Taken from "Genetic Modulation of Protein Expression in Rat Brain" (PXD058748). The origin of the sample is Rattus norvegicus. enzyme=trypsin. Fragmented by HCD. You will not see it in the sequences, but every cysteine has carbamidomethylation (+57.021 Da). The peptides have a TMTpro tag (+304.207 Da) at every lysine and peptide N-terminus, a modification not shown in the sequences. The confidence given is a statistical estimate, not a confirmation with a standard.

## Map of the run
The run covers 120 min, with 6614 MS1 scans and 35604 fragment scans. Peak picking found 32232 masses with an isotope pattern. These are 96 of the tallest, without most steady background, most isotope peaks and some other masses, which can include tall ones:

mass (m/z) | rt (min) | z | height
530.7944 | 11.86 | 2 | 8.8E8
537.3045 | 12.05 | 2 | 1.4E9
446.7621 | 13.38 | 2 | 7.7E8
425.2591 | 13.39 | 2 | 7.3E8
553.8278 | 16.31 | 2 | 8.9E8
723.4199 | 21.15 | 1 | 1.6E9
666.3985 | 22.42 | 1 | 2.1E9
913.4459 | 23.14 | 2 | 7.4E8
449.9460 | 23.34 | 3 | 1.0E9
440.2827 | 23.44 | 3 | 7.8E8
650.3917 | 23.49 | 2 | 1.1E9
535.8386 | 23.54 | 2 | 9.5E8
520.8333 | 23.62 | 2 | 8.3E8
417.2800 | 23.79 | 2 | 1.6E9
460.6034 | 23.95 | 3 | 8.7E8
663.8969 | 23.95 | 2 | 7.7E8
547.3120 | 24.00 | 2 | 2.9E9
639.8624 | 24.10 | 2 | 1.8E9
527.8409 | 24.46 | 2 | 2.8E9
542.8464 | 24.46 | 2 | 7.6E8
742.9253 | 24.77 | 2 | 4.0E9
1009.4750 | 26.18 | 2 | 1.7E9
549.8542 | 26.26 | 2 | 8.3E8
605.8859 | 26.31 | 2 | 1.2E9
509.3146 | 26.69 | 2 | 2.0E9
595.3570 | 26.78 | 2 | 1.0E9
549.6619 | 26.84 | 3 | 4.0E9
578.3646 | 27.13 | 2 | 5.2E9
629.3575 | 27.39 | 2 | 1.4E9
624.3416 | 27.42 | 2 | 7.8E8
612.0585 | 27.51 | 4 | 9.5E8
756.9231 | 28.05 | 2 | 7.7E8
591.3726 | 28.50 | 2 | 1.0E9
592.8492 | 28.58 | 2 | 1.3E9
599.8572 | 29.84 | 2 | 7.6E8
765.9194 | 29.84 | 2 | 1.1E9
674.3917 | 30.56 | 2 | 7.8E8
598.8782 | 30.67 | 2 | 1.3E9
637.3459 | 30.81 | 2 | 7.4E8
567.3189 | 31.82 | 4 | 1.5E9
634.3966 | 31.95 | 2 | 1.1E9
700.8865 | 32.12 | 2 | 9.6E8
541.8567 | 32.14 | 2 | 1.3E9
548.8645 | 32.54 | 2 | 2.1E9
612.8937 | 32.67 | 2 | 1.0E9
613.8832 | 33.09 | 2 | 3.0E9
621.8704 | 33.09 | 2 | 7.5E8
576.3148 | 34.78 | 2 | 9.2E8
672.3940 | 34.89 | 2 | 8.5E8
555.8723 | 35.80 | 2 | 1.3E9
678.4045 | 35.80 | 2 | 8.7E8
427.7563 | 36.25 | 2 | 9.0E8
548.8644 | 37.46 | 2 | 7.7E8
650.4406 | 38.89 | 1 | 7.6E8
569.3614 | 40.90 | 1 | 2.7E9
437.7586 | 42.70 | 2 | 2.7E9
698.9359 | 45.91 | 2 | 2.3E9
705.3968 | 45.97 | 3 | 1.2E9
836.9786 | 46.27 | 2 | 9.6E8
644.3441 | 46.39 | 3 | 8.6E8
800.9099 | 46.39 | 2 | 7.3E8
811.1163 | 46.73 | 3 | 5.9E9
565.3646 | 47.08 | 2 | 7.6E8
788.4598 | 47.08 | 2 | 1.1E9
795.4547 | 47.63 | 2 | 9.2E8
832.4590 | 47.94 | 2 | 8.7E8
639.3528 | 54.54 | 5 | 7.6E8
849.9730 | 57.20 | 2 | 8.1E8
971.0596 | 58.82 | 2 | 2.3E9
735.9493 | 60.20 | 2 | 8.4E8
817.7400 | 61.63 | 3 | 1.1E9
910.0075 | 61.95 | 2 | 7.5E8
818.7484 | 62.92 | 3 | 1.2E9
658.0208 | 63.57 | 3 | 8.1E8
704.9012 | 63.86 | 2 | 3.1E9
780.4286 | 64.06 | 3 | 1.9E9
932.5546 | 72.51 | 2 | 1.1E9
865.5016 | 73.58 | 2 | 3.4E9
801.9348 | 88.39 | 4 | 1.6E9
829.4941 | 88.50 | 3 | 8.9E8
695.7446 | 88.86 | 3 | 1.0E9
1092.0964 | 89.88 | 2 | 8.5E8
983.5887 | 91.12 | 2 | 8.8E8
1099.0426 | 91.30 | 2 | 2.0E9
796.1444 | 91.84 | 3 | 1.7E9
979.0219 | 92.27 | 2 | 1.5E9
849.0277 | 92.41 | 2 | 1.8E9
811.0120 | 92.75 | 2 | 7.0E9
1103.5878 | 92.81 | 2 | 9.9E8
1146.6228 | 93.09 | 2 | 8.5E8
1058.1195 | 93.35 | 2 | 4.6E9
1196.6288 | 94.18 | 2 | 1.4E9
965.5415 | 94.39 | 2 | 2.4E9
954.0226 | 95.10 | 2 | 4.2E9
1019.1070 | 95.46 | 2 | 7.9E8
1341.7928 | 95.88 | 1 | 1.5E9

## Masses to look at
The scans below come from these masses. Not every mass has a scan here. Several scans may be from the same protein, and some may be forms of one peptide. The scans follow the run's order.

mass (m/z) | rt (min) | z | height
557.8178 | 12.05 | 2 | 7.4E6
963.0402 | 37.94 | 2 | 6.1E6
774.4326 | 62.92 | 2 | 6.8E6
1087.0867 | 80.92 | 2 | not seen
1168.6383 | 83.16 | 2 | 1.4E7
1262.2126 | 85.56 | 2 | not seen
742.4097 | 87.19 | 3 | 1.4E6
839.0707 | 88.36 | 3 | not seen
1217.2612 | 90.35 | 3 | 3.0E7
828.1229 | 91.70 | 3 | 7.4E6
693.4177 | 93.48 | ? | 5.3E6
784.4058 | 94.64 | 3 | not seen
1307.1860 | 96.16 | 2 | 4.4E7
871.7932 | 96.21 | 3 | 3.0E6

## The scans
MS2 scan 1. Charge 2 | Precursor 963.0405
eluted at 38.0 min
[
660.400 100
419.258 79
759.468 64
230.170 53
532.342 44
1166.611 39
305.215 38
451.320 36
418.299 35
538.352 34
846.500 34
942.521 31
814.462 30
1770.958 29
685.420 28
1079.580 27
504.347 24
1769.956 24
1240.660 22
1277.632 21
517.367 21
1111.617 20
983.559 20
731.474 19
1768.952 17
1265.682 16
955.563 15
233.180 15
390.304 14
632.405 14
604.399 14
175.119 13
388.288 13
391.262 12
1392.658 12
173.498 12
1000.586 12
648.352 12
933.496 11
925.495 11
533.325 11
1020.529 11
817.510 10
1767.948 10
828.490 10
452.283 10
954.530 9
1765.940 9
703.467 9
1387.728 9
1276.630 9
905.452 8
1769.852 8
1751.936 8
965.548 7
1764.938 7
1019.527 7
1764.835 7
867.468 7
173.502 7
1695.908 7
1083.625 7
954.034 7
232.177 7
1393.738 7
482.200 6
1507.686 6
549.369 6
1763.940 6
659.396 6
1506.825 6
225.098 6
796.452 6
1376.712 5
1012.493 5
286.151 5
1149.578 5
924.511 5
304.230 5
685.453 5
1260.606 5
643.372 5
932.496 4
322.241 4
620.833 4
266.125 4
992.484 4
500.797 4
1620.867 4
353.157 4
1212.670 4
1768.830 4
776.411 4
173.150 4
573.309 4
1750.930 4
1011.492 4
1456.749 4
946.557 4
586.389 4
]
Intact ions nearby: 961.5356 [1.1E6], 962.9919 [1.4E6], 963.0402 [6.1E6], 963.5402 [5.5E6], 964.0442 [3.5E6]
Identified fragments: internal SH 225.098; internal HQ 266.125; cleaved tag 305.215; internal SHQ 353.157; a1 391.262; b1 419.258; y1 451.320; internal SHQE 482.200; a2 504.347; b2 532.342; y2 538.352; b8 2+ 620.833; a3 632.405; b3-NH3 643.372; b3 660.400; y3 685.420; a4 731.474; b4 759.468; y4-H2O 796.452; y4 814.462; b5-H2O 828.490; b5 846.500; y5-H2O 924.511; y5-NH3 925.495; y5 942.521; prec-H2O 2+ 954.034; prec-NH3 2+ 954.530; a6 955.563; b6-H2O 965.548; b6 983.559; y6 1079.580; a7 1083.625; b7 1111.617; y7-NH3 1149.578; y7 1166.611; a8 1212.670; b8 1240.660; y8 1265.682; y9-NH3 1376.712; b9 1387.728; y9 1393.738; b10-H2O 1456.749; y10 1506.825
Rank 1: NIQVSHQEFSK
Probability correct: 99%

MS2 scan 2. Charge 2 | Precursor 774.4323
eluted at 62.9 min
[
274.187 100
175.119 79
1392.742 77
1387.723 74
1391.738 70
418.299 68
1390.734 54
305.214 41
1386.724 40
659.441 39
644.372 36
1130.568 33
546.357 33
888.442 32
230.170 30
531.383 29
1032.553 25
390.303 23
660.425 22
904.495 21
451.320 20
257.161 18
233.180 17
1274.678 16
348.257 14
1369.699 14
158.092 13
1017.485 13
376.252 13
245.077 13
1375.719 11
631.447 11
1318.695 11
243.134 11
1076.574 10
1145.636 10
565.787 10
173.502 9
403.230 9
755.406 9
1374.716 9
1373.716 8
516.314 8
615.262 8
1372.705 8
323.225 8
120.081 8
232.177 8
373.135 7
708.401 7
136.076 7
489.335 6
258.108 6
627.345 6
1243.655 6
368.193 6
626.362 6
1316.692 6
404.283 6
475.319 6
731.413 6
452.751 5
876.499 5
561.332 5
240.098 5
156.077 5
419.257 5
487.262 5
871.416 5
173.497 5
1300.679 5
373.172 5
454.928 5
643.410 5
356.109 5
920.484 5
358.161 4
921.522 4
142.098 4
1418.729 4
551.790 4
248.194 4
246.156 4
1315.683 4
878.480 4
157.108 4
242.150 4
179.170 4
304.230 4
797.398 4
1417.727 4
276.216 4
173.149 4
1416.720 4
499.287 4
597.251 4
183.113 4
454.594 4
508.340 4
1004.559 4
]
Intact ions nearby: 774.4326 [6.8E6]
Identified fragments: y1-H2O 157.108; y1-NH3 158.092; y1 175.119; y2-NH3 257.161; y2 274.187; cleaved tag 305.214; internal LED 358.161; internal DEQ 373.135; a1 390.303; y3 403.230; b1 418.299; y4-NH3 499.287; y4 516.314; b2 531.383; y9 2+ 565.787; y5-H2O 626.362; y5-NH3 627.345; y5 644.372; b3 660.425; y6-H2O 755.406; y7-NH3 871.416; a5 876.499; y7 888.442; b5 904.495; a6 1004.559; y8 1017.485; b6 1032.553; y9 1130.568; b7 1145.636; b8 1274.678
Rank 1: LLEDEQLEVR
Probability correct: 99%

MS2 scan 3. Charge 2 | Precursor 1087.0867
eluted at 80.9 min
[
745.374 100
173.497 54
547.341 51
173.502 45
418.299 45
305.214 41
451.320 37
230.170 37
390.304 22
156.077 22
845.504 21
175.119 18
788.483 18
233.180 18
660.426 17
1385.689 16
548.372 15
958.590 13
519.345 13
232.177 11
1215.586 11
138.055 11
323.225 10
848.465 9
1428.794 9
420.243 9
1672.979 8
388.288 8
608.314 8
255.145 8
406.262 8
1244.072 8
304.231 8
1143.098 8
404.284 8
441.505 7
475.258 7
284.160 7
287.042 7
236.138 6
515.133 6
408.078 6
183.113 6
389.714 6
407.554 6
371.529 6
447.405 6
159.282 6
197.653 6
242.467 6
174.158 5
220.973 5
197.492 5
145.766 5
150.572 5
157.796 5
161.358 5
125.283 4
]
Identified fragments: y1 175.119; cleaved tag 305.214; a1 390.304; b1 418.299; a2 519.345; b2 547.341; y6 608.314; b3 660.426; y7 745.374; b4 788.483; b5 845.504; b6 958.590; y12 1215.586; y14 1385.689; b11 1428.794
Rank 1: LELQGIQGAVDHSAAFGR
Probability correct: 99%

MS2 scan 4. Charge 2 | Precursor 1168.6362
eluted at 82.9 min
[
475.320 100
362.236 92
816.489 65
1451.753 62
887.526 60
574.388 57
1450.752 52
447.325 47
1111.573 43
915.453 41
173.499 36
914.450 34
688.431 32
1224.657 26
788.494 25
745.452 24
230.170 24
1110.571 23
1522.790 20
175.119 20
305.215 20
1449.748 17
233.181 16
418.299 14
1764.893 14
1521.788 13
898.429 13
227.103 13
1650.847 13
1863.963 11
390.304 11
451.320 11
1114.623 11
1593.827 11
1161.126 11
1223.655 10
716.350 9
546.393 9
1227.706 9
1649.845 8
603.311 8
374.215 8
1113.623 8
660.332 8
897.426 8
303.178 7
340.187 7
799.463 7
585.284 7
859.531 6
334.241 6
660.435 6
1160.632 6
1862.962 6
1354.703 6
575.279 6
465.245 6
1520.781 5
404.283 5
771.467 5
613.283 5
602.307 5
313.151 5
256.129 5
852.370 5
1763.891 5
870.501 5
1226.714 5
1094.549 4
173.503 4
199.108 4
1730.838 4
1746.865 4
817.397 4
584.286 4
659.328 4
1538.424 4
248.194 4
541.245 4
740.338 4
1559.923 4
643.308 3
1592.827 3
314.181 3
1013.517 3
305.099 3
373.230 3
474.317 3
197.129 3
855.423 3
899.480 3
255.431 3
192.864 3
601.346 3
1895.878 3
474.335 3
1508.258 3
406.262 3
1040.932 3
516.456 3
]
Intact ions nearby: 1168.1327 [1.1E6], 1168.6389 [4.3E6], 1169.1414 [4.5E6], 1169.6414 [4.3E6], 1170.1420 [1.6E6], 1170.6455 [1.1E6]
Identified fragments: y1 175.119; internal PV 197.129; internal PT 199.108; internal PE 227.103; internal PTG 256.129; y3 303.178; cleaved tag 305.215; internal PTGG 313.151; a1 334.241; internal PEL 340.187; b1 362.236; y4 374.215; a2 447.325; b2 475.320; internal PTGGPM 541.245; a3 546.393; b3 574.388; y6-NH3 585.284; y6 602.307; y7 659.328; a4 660.435; b4 688.431; y8 716.350; b5 745.452; a6 788.494; b6-NH3 799.463; b6 816.489; y9 817.397; a7 859.531; b7-NH3 870.501; b7 887.526; y10-NH3 897.426; y10 914.450; y11 1013.517; y12 1110.571; b9 1113.623; y13 1223.655; b10 1226.714; y15 1449.748; y16 1520.781
Rank 1: GIVNGAAPELPVPTGGPMAGAR
Probability correct: 99%

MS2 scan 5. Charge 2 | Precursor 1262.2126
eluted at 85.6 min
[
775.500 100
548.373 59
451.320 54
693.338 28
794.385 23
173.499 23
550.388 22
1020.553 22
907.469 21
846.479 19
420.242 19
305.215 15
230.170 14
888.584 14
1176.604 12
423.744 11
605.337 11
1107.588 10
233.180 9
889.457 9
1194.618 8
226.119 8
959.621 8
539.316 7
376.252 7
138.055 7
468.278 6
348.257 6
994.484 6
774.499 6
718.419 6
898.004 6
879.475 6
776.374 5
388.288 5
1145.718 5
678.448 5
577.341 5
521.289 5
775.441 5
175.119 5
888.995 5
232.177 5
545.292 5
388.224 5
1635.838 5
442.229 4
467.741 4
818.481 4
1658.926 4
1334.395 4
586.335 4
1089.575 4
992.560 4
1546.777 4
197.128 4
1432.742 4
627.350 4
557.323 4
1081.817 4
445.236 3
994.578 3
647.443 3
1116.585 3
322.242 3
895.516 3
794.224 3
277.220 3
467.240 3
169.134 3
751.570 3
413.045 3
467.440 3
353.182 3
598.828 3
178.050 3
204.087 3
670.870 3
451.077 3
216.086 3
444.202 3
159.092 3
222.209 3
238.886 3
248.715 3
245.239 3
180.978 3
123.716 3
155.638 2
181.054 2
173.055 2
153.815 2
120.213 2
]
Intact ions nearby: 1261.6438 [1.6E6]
Identified fragments: internal GD 173.055; internal PQ 226.119; cleaved tag 305.215; b1 420.242; internal PSSVA 442.229; y1 451.320; b2 521.289; y2 550.388; y3 678.448; b4 693.338; y4 775.500; b5-H2O 776.374; b5 794.385; a6 879.475; y5 888.584; b6-H2O 889.457; b6 907.469; y6 959.621; a7 992.560; b7 1020.553; b8-H2O 1089.575; b8 1107.588; y8 1145.718; b9-H2O 1176.604; b9 1194.618; b14 1635.838
Rank 1: DTGDTILSSPSSVALPQVK
Probability correct: 99%

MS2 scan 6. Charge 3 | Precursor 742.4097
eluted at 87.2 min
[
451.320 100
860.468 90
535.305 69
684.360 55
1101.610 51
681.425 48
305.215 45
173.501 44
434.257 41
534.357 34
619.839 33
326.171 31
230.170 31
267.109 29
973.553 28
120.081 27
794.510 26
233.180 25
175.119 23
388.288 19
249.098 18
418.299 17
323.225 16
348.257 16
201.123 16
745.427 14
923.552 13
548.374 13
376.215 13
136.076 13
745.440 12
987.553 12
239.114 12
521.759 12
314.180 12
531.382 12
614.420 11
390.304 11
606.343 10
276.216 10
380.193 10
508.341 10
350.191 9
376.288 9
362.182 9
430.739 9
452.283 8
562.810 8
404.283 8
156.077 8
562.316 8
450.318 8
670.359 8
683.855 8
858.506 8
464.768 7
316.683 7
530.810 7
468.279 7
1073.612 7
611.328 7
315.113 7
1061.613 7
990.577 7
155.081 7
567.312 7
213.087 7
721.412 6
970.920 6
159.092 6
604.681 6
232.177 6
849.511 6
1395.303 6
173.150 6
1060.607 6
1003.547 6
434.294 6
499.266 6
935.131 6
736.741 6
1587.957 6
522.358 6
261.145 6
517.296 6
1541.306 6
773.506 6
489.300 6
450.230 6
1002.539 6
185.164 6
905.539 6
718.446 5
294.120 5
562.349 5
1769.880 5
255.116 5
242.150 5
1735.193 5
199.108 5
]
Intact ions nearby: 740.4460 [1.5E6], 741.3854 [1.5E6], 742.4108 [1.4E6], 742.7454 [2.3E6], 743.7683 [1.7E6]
Identified fragments: imm. F 120.081; cleaved tag 305.215; internal PLD 326.171; internal HEL-H2O 362.182; internal HEL 380.193; b1 434.257; y1-NH3 434.294; y1 451.320; b2-H2O 517.296; y6-CH4SO 2+ 530.810; y2-CH4SO 534.357; b2 535.305; y6 2+ 562.810; internal PLDLQ 567.312; b8-NH3 2+ 611.328; b8 2+ 619.839; y3-CH4SO 681.425; b9 2+ 684.360; prec-NH3 3+ 736.741; y3 745.427; b4 745.440; y4-CH4SO 794.510; y4 858.506; b5 860.468; y5-CH4SO 923.552; b6 973.553; y5 987.553; y6-CH4SO 1060.607; y6-CH4SO isotope 1061.613; a7 1073.612; b7 1101.610
Rank 1: ETPLDLQHELFM(+15.99)K
Probability correct: 99%

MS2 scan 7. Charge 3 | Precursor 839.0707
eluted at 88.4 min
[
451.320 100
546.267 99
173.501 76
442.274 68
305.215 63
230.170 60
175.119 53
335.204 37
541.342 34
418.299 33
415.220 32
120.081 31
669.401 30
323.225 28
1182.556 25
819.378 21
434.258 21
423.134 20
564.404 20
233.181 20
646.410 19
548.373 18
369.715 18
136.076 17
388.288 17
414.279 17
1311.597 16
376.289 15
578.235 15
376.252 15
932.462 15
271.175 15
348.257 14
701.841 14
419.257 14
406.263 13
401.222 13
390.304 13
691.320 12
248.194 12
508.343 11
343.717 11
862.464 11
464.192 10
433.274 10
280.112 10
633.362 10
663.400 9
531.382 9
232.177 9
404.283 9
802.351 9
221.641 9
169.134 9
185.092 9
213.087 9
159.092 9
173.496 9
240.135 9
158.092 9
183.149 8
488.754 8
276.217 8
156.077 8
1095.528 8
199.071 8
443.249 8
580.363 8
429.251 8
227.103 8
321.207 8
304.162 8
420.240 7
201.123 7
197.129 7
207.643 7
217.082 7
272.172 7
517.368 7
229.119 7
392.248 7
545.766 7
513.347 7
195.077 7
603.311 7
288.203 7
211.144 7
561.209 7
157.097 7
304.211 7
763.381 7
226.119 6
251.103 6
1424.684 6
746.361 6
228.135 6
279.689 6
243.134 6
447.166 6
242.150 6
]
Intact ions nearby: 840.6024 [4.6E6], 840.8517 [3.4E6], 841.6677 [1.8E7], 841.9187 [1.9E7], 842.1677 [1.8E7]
Identified fragments: imm. F 120.081; imm. Y 136.076; y1-NH3 158.092; y1 175.119; b1 2+ 221.641; b2 2+ 271.175; y2 304.162; cleaved tag 305.215; b3 2+ 335.204; a1 414.279; b4 2+ 415.220; internal CFD 423.134; b1 442.274; y3-NH3 447.166; y3 464.192; b5 2+ 488.754; a2 513.347; b2 541.342; b6 2+ 546.267; y4-NH3 561.209; y4 578.235; b3 669.401; y5 691.320; b9-H2O 2+ 701.841; y6-NH3 802.351; y6 819.378; y7 932.462; y8 1095.528; y9 1182.556; y10 1311.597; y11 1424.684
Rank 1: HVQCFDLESYLQLNCER
Probability correct: 99%

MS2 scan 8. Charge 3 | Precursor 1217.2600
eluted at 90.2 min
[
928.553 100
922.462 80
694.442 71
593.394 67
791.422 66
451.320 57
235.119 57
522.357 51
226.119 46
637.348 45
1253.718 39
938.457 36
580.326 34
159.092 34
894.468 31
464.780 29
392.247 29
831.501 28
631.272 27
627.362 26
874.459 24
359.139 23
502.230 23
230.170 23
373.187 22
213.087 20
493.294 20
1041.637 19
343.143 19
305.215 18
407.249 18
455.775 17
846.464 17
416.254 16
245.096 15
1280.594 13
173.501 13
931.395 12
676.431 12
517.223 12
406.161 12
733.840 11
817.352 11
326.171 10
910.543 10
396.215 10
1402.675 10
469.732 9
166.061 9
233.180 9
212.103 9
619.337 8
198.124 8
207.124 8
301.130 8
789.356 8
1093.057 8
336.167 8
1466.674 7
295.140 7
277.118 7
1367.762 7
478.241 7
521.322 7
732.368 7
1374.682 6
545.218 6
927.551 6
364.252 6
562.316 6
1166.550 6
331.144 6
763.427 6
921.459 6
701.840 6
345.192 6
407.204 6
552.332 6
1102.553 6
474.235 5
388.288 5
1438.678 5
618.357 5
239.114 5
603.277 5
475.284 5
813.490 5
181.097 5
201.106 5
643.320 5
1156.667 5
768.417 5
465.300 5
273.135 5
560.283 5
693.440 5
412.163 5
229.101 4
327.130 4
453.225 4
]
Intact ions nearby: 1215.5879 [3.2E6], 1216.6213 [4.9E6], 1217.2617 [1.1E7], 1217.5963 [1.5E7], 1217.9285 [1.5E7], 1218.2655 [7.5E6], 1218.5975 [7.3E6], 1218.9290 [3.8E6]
Identified fragments: imm. W 159.092; internal PQ-CO 198.124; internal PM-CO 201.106; internal PH-CO 207.124; internal NP 212.103; internal PD 213.087; internal PQ 226.119; internal PM 229.101; internal PH 235.119; internal HT 239.114; internal M(+15.99)P 245.096; internal NW-CO 273.135; internal FE 277.118; internal NW 301.130; cleaved tag 305.215; internal PDL 326.171; internal NPD 327.130; internal PHT 336.167; internal PMN 343.143; internal GPGM(+15.99) 359.139; a1 364.252; internal PQF 373.187; b1 392.247; internal FEE 406.161; internal PHTA 407.204; y5-H2O 2+ 407.249; y5 2+ 416.254; y1 451.320; y6-H2O 2+ 455.775; y6 2+ 464.780; a2 465.300; b2-H2O 475.284; internal PHTAA 478.241; b2 493.294; internal PQFE 502.230; y7 2+ 521.322; y2 522.357; a3 552.332; internal PDLPH 560.283; b3-H2O 562.316; b3 580.326; y3 593.394; y9-H2O 2+ 618.357; b4-H2O 619.337; y9 2+ 627.362; internal PQFEE 631.272; b4 637.348; y4-H2O 676.431; y4 694.442; a6 763.427; y11-H2O 2+ 768.417; b6 791.422; y5-H2O 813.490; internal PQFEEW 817.352; y5 831.501; b7-CH4SO 874.459; y6-H2O 910.543; y6 928.553; b7 938.457; y7 1041.637; b9-CH4SO 1102.553; y8 1156.667; b9 1166.550; y9 1253.718; b10 1280.594; y10 1367.762; b11-CH4SO 1402.675; a11 1438.678; b11 1466.674
Rank 1: STSGPGM(+15.99)PMNWPQFEEWNPDLPHTAAK
Probability correct: 70%
Other candidates: STSGPGMPM(+15.99)NWPQFEEWNPDLPHTAAK (confidence 30%)

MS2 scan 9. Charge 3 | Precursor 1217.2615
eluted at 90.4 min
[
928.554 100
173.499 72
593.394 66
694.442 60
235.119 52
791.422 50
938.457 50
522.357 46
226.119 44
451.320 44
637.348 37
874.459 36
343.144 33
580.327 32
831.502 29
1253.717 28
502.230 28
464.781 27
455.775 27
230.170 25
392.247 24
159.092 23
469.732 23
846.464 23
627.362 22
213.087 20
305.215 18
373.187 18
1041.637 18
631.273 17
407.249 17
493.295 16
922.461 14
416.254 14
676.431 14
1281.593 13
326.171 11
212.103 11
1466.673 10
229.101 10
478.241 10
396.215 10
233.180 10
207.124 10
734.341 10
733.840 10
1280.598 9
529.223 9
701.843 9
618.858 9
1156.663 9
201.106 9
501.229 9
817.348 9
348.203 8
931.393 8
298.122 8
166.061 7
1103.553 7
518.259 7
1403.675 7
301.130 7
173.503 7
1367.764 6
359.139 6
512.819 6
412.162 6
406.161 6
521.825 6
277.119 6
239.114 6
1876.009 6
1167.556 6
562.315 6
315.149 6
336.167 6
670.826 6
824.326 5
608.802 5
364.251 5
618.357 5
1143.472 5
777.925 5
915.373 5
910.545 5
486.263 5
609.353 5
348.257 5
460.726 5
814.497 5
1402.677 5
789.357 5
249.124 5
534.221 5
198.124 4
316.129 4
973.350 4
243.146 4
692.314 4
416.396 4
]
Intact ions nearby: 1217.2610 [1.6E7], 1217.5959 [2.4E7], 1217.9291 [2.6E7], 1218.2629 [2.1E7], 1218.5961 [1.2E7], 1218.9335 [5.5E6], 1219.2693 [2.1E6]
Identified fragments: imm. W 159.092; internal PQ-CO 198.124; internal PM-CO 201.106; internal PH-CO 207.124; internal NP 212.103; internal PD 213.087; internal PQ 226.119; internal PM 229.101; internal PH 235.119; internal HT 239.114; internal FE-CO 249.124; internal FE 277.119; internal NW 301.130; cleaved tag 305.215; internal EW 316.129; internal PDL 326.171; internal PHT 336.167; internal PMN 343.144; internal LPH 348.203; internal GPGM(+15.99) 359.139; a1 364.251; internal PQF 373.187; b1 392.247; internal FEE 406.161; y5-H2O 2+ 407.249; y5 2+ 416.254; y1 451.320; y6-H2O 2+ 455.775; y6 2+ 464.781; internal PHTAA 478.241; b2 493.295; internal PQFE 502.230; y2 522.357; internal PMNW 529.223; internal QFEE 534.221; b3-H2O 562.315; b3 580.327; y3 593.394; a4 609.353; y9-H2O 2+ 618.357; y9 2+ 627.362; internal PQFEE 631.273; b4 637.348; y4-H2O 676.431; y4 694.442; b6 791.422; internal PQFEEW 817.348; y5 831.502; b7-CH4SO 874.459; y6-H2O 910.545; y6 928.554; b7 938.457; y7 1041.637; y8 1156.663; y9 1253.717; b10 1280.598; b10 isotope 1281.593; y10 1367.764; b11-CH4SO 1402.677; b11-CH4SO isotope 1403.675; b11 1466.673
Rank 1: STSGPGM(+15.99)PMNWPQFEEWNPDLPHTAAK
Probability correct: 98%

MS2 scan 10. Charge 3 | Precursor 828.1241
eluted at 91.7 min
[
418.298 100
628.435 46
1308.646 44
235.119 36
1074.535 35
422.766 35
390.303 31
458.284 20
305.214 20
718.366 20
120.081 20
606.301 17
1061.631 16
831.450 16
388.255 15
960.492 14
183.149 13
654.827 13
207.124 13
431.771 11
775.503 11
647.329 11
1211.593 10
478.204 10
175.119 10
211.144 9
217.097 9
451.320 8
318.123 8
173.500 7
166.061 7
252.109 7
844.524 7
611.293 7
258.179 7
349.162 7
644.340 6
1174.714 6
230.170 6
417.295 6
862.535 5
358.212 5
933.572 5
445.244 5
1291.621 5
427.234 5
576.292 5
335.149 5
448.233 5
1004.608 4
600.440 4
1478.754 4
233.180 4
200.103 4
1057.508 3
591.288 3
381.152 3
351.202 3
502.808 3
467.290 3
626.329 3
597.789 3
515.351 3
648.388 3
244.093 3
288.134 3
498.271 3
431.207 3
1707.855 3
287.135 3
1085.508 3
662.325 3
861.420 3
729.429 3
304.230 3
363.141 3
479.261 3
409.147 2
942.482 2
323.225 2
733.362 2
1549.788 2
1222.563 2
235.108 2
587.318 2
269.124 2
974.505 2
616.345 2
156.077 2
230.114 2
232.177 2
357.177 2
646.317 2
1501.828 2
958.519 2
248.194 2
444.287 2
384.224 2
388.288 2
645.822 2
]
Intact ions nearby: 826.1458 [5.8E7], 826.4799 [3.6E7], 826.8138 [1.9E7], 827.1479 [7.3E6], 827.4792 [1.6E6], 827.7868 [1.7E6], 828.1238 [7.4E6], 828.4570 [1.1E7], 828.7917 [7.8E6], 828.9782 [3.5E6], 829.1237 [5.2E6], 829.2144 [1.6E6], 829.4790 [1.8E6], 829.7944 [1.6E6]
Identified fragments: imm. F 120.081; y1 175.119; internal PI-CO 183.149; internal AQ 200.103; internal PH-CO 207.124; internal PI 211.144; internal FS-H2O 217.097; internal SAA 230.114; internal FS 235.108; internal PH 235.119; internal NE 244.093; internal HN 252.109; internal SAAG 287.135; cleaved tag 305.214; y2-NH3 318.123; y2 335.149; internal PHN 349.162; internal NEI 357.177; internal PIF 358.212; internal HNE-H2O 363.141; internal HNE 381.152; internal IAAQ 384.224; a1 390.303; b1 418.298; y3-NH3 431.207; internal PIFS 445.244; y3 448.233; internal PHNE 478.204; b2 515.351; y4 576.292; internal PIFSAA 587.318; internal PHNEI 591.288; y10-NH3 2+ 597.789; a3 600.440; y10 2+ 606.301; b3 628.435; y11-H2O 2+ 645.822; y11-NH3 2+ 646.317; y5 647.329; y11 2+ 654.827; internal PHNEIA 662.325; y6 718.366; b4 775.503; y7 831.450; b5-H2O 844.524; b5 862.535; b6 933.572; y8-H2O 942.482; y8 960.492; b7 1004.608; y9-NH3 1057.508; b8 1061.631; y9 1074.535; b9 1174.714; y10 1211.593; y11-NH3 1291.621; y11 1308.646; y13 1478.754; y14 1549.788; y16 1707.855
Rank 1: IPIFSAAGLPHNEIAAQICR
Probability correct: 99%

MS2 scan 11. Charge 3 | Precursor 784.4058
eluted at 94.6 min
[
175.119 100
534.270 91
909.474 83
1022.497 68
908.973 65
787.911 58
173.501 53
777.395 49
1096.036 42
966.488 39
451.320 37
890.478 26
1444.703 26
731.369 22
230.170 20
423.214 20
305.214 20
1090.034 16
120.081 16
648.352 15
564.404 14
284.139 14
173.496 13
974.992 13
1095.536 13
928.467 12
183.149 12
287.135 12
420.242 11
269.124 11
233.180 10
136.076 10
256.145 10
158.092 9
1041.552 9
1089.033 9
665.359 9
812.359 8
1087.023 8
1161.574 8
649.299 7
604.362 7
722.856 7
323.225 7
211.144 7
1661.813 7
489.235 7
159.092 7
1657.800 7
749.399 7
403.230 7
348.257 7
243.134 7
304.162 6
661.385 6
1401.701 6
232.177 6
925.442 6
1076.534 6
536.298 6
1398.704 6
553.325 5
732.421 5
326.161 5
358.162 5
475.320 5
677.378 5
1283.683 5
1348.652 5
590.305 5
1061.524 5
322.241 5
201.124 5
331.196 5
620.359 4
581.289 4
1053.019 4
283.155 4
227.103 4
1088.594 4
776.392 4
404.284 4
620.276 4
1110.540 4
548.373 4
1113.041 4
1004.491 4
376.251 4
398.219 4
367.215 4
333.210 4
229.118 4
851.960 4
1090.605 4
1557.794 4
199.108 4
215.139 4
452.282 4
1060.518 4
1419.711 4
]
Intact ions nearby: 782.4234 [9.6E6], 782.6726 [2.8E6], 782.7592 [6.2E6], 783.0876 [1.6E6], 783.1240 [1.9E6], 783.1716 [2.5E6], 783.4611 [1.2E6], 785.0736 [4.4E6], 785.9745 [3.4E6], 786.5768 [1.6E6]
Identified fragments: imm. Y 136.076; y1-NH3 158.092; imm. W 159.092; y1 175.119; internal LP-CO 183.149; internal DL-CO 201.124; internal LP 211.144; internal LE-CO 215.139; internal DL 229.118; internal LE 243.134; internal PW-CO 256.145; internal PW 284.139; y2-NH3 287.135; y2 304.162; cleaved tag 305.214; internal DLE 358.162; y3 403.230; b1 420.242; internal PLYD 489.235; y4 534.270; internal LPWR 553.325; y9-NH3 2+ 581.289; internal PLYDM 620.276; a3 620.359; b3 648.352; y5 649.299; b8 2+ 665.359; y11-NH3 2+ 722.856; y11 2+ 731.369; a4 749.399; b4 777.395; y12 2+ 787.911; y6 812.359; b11 2+ 851.960; b5 890.478; y14 2+ 908.973; b12 2+ 909.474; y7 925.442; y15 2+ 966.488; b13 2+ 974.992; y8-H2O 1004.491; y8 1022.497; y9-NH3 1161.574; y11-NH3 1444.703; y12-NH3 1557.794
Rank 1: DDLELPWRPLYDMVER
Probability correct: 99%

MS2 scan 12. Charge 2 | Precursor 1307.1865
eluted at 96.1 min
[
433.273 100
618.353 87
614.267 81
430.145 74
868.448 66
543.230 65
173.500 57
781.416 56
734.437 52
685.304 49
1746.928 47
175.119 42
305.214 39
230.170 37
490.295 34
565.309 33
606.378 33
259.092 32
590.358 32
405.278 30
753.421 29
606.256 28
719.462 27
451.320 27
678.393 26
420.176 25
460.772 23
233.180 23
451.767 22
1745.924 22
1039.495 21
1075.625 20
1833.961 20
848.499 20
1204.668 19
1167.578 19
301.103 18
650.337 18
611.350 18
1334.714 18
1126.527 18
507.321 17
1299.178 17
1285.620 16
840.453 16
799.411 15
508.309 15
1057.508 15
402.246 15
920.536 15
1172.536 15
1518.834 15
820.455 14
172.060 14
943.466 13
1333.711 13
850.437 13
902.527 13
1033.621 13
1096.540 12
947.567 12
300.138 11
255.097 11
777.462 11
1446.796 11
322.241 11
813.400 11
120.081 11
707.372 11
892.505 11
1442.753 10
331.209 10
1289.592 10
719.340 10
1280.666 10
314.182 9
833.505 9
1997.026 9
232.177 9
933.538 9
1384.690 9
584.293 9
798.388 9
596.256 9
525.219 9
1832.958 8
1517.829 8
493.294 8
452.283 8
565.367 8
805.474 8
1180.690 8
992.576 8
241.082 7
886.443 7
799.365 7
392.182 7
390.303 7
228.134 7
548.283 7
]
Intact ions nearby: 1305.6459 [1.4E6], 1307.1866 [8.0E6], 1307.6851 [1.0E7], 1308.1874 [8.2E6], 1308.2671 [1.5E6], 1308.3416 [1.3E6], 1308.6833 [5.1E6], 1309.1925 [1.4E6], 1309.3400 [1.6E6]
Identified fragments: y1 175.119; internal AGV 228.134; internal PMA 300.138; cleaved tag 305.214; y3-NH3 314.182; y3 331.209; y4 402.246; a1 405.278; b1 433.273; b2 490.295; y5-NH3 548.283; y5 565.309; a3 590.358; b3 618.353; y6 678.393; a4 753.421; y7 777.462; b4 781.416; a5 840.453; y8 848.499; b5-H2O 850.437; b5 868.448; y9 947.567; y10 1075.625; b7 1096.540; b8 1167.578; y11 1204.668; b9 1280.666; y12 1333.711; y12 isotope 1334.714; y13 1446.796; y14 1517.829; y14 isotope 1518.834; y16 1745.924; y17 1832.958
Rank 1: QGQYSPMAIEEQVAVIYAGVR
Probability correct: 99%

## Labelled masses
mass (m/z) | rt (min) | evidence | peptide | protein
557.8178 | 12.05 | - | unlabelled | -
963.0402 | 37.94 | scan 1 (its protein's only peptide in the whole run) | NIQVSHQEFSK | Pdcd6ip (rests on one peptide)
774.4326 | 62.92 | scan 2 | LLEDEQLEVR | Psme4
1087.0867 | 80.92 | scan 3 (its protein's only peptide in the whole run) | LELQGIQGAVDHSAAFGR | Glod4 (rests on one peptide)
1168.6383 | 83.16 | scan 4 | GIVNGAAPELPVPTGGPMAGAR | Atp6v1b2
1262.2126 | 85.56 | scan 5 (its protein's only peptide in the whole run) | DTGDTILSSPSSVALPQVK | Nr3c1 (rests on one peptide)
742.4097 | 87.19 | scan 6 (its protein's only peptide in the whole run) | ETPLDLQHELFM(+15.99)K | Alg1 (rests on one peptide)
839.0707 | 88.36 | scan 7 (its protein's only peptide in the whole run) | HVQCFDLESYLQLNCER | Zmiz1 (rests on one peptide)
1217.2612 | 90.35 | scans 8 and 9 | STSGPGM(+15.99)PMNWPQFEEWNPDLPHTAAK | Pacsin1
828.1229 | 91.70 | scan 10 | IPIFSAAGLPHNEIAAQICR | Atp6v1b2
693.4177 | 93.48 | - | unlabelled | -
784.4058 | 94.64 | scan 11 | DDLELPWRPLYDMVER | Psme4
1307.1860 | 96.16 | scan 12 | QGQYSPMAIEEQVAVIYAGVR | Atp5f1a
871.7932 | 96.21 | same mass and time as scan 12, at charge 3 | QGQYSPMAIEEQVAVIYAGVR | Atp5f1a

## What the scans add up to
- Scans 2 and 11: 2 peptides of Proteasome activator complex subunit 4 (Psme4, A0A0G2KAX0). These scans cover residues 136-151 and 1715-1724 of its 1865 residues.
- Scans 4 and 10: 2 peptides of V-type proton ATPase subunit B, brain isoform (Atp6v1b2, P62815). These scans cover residues 8-29 and 189-208 of its 511 residues.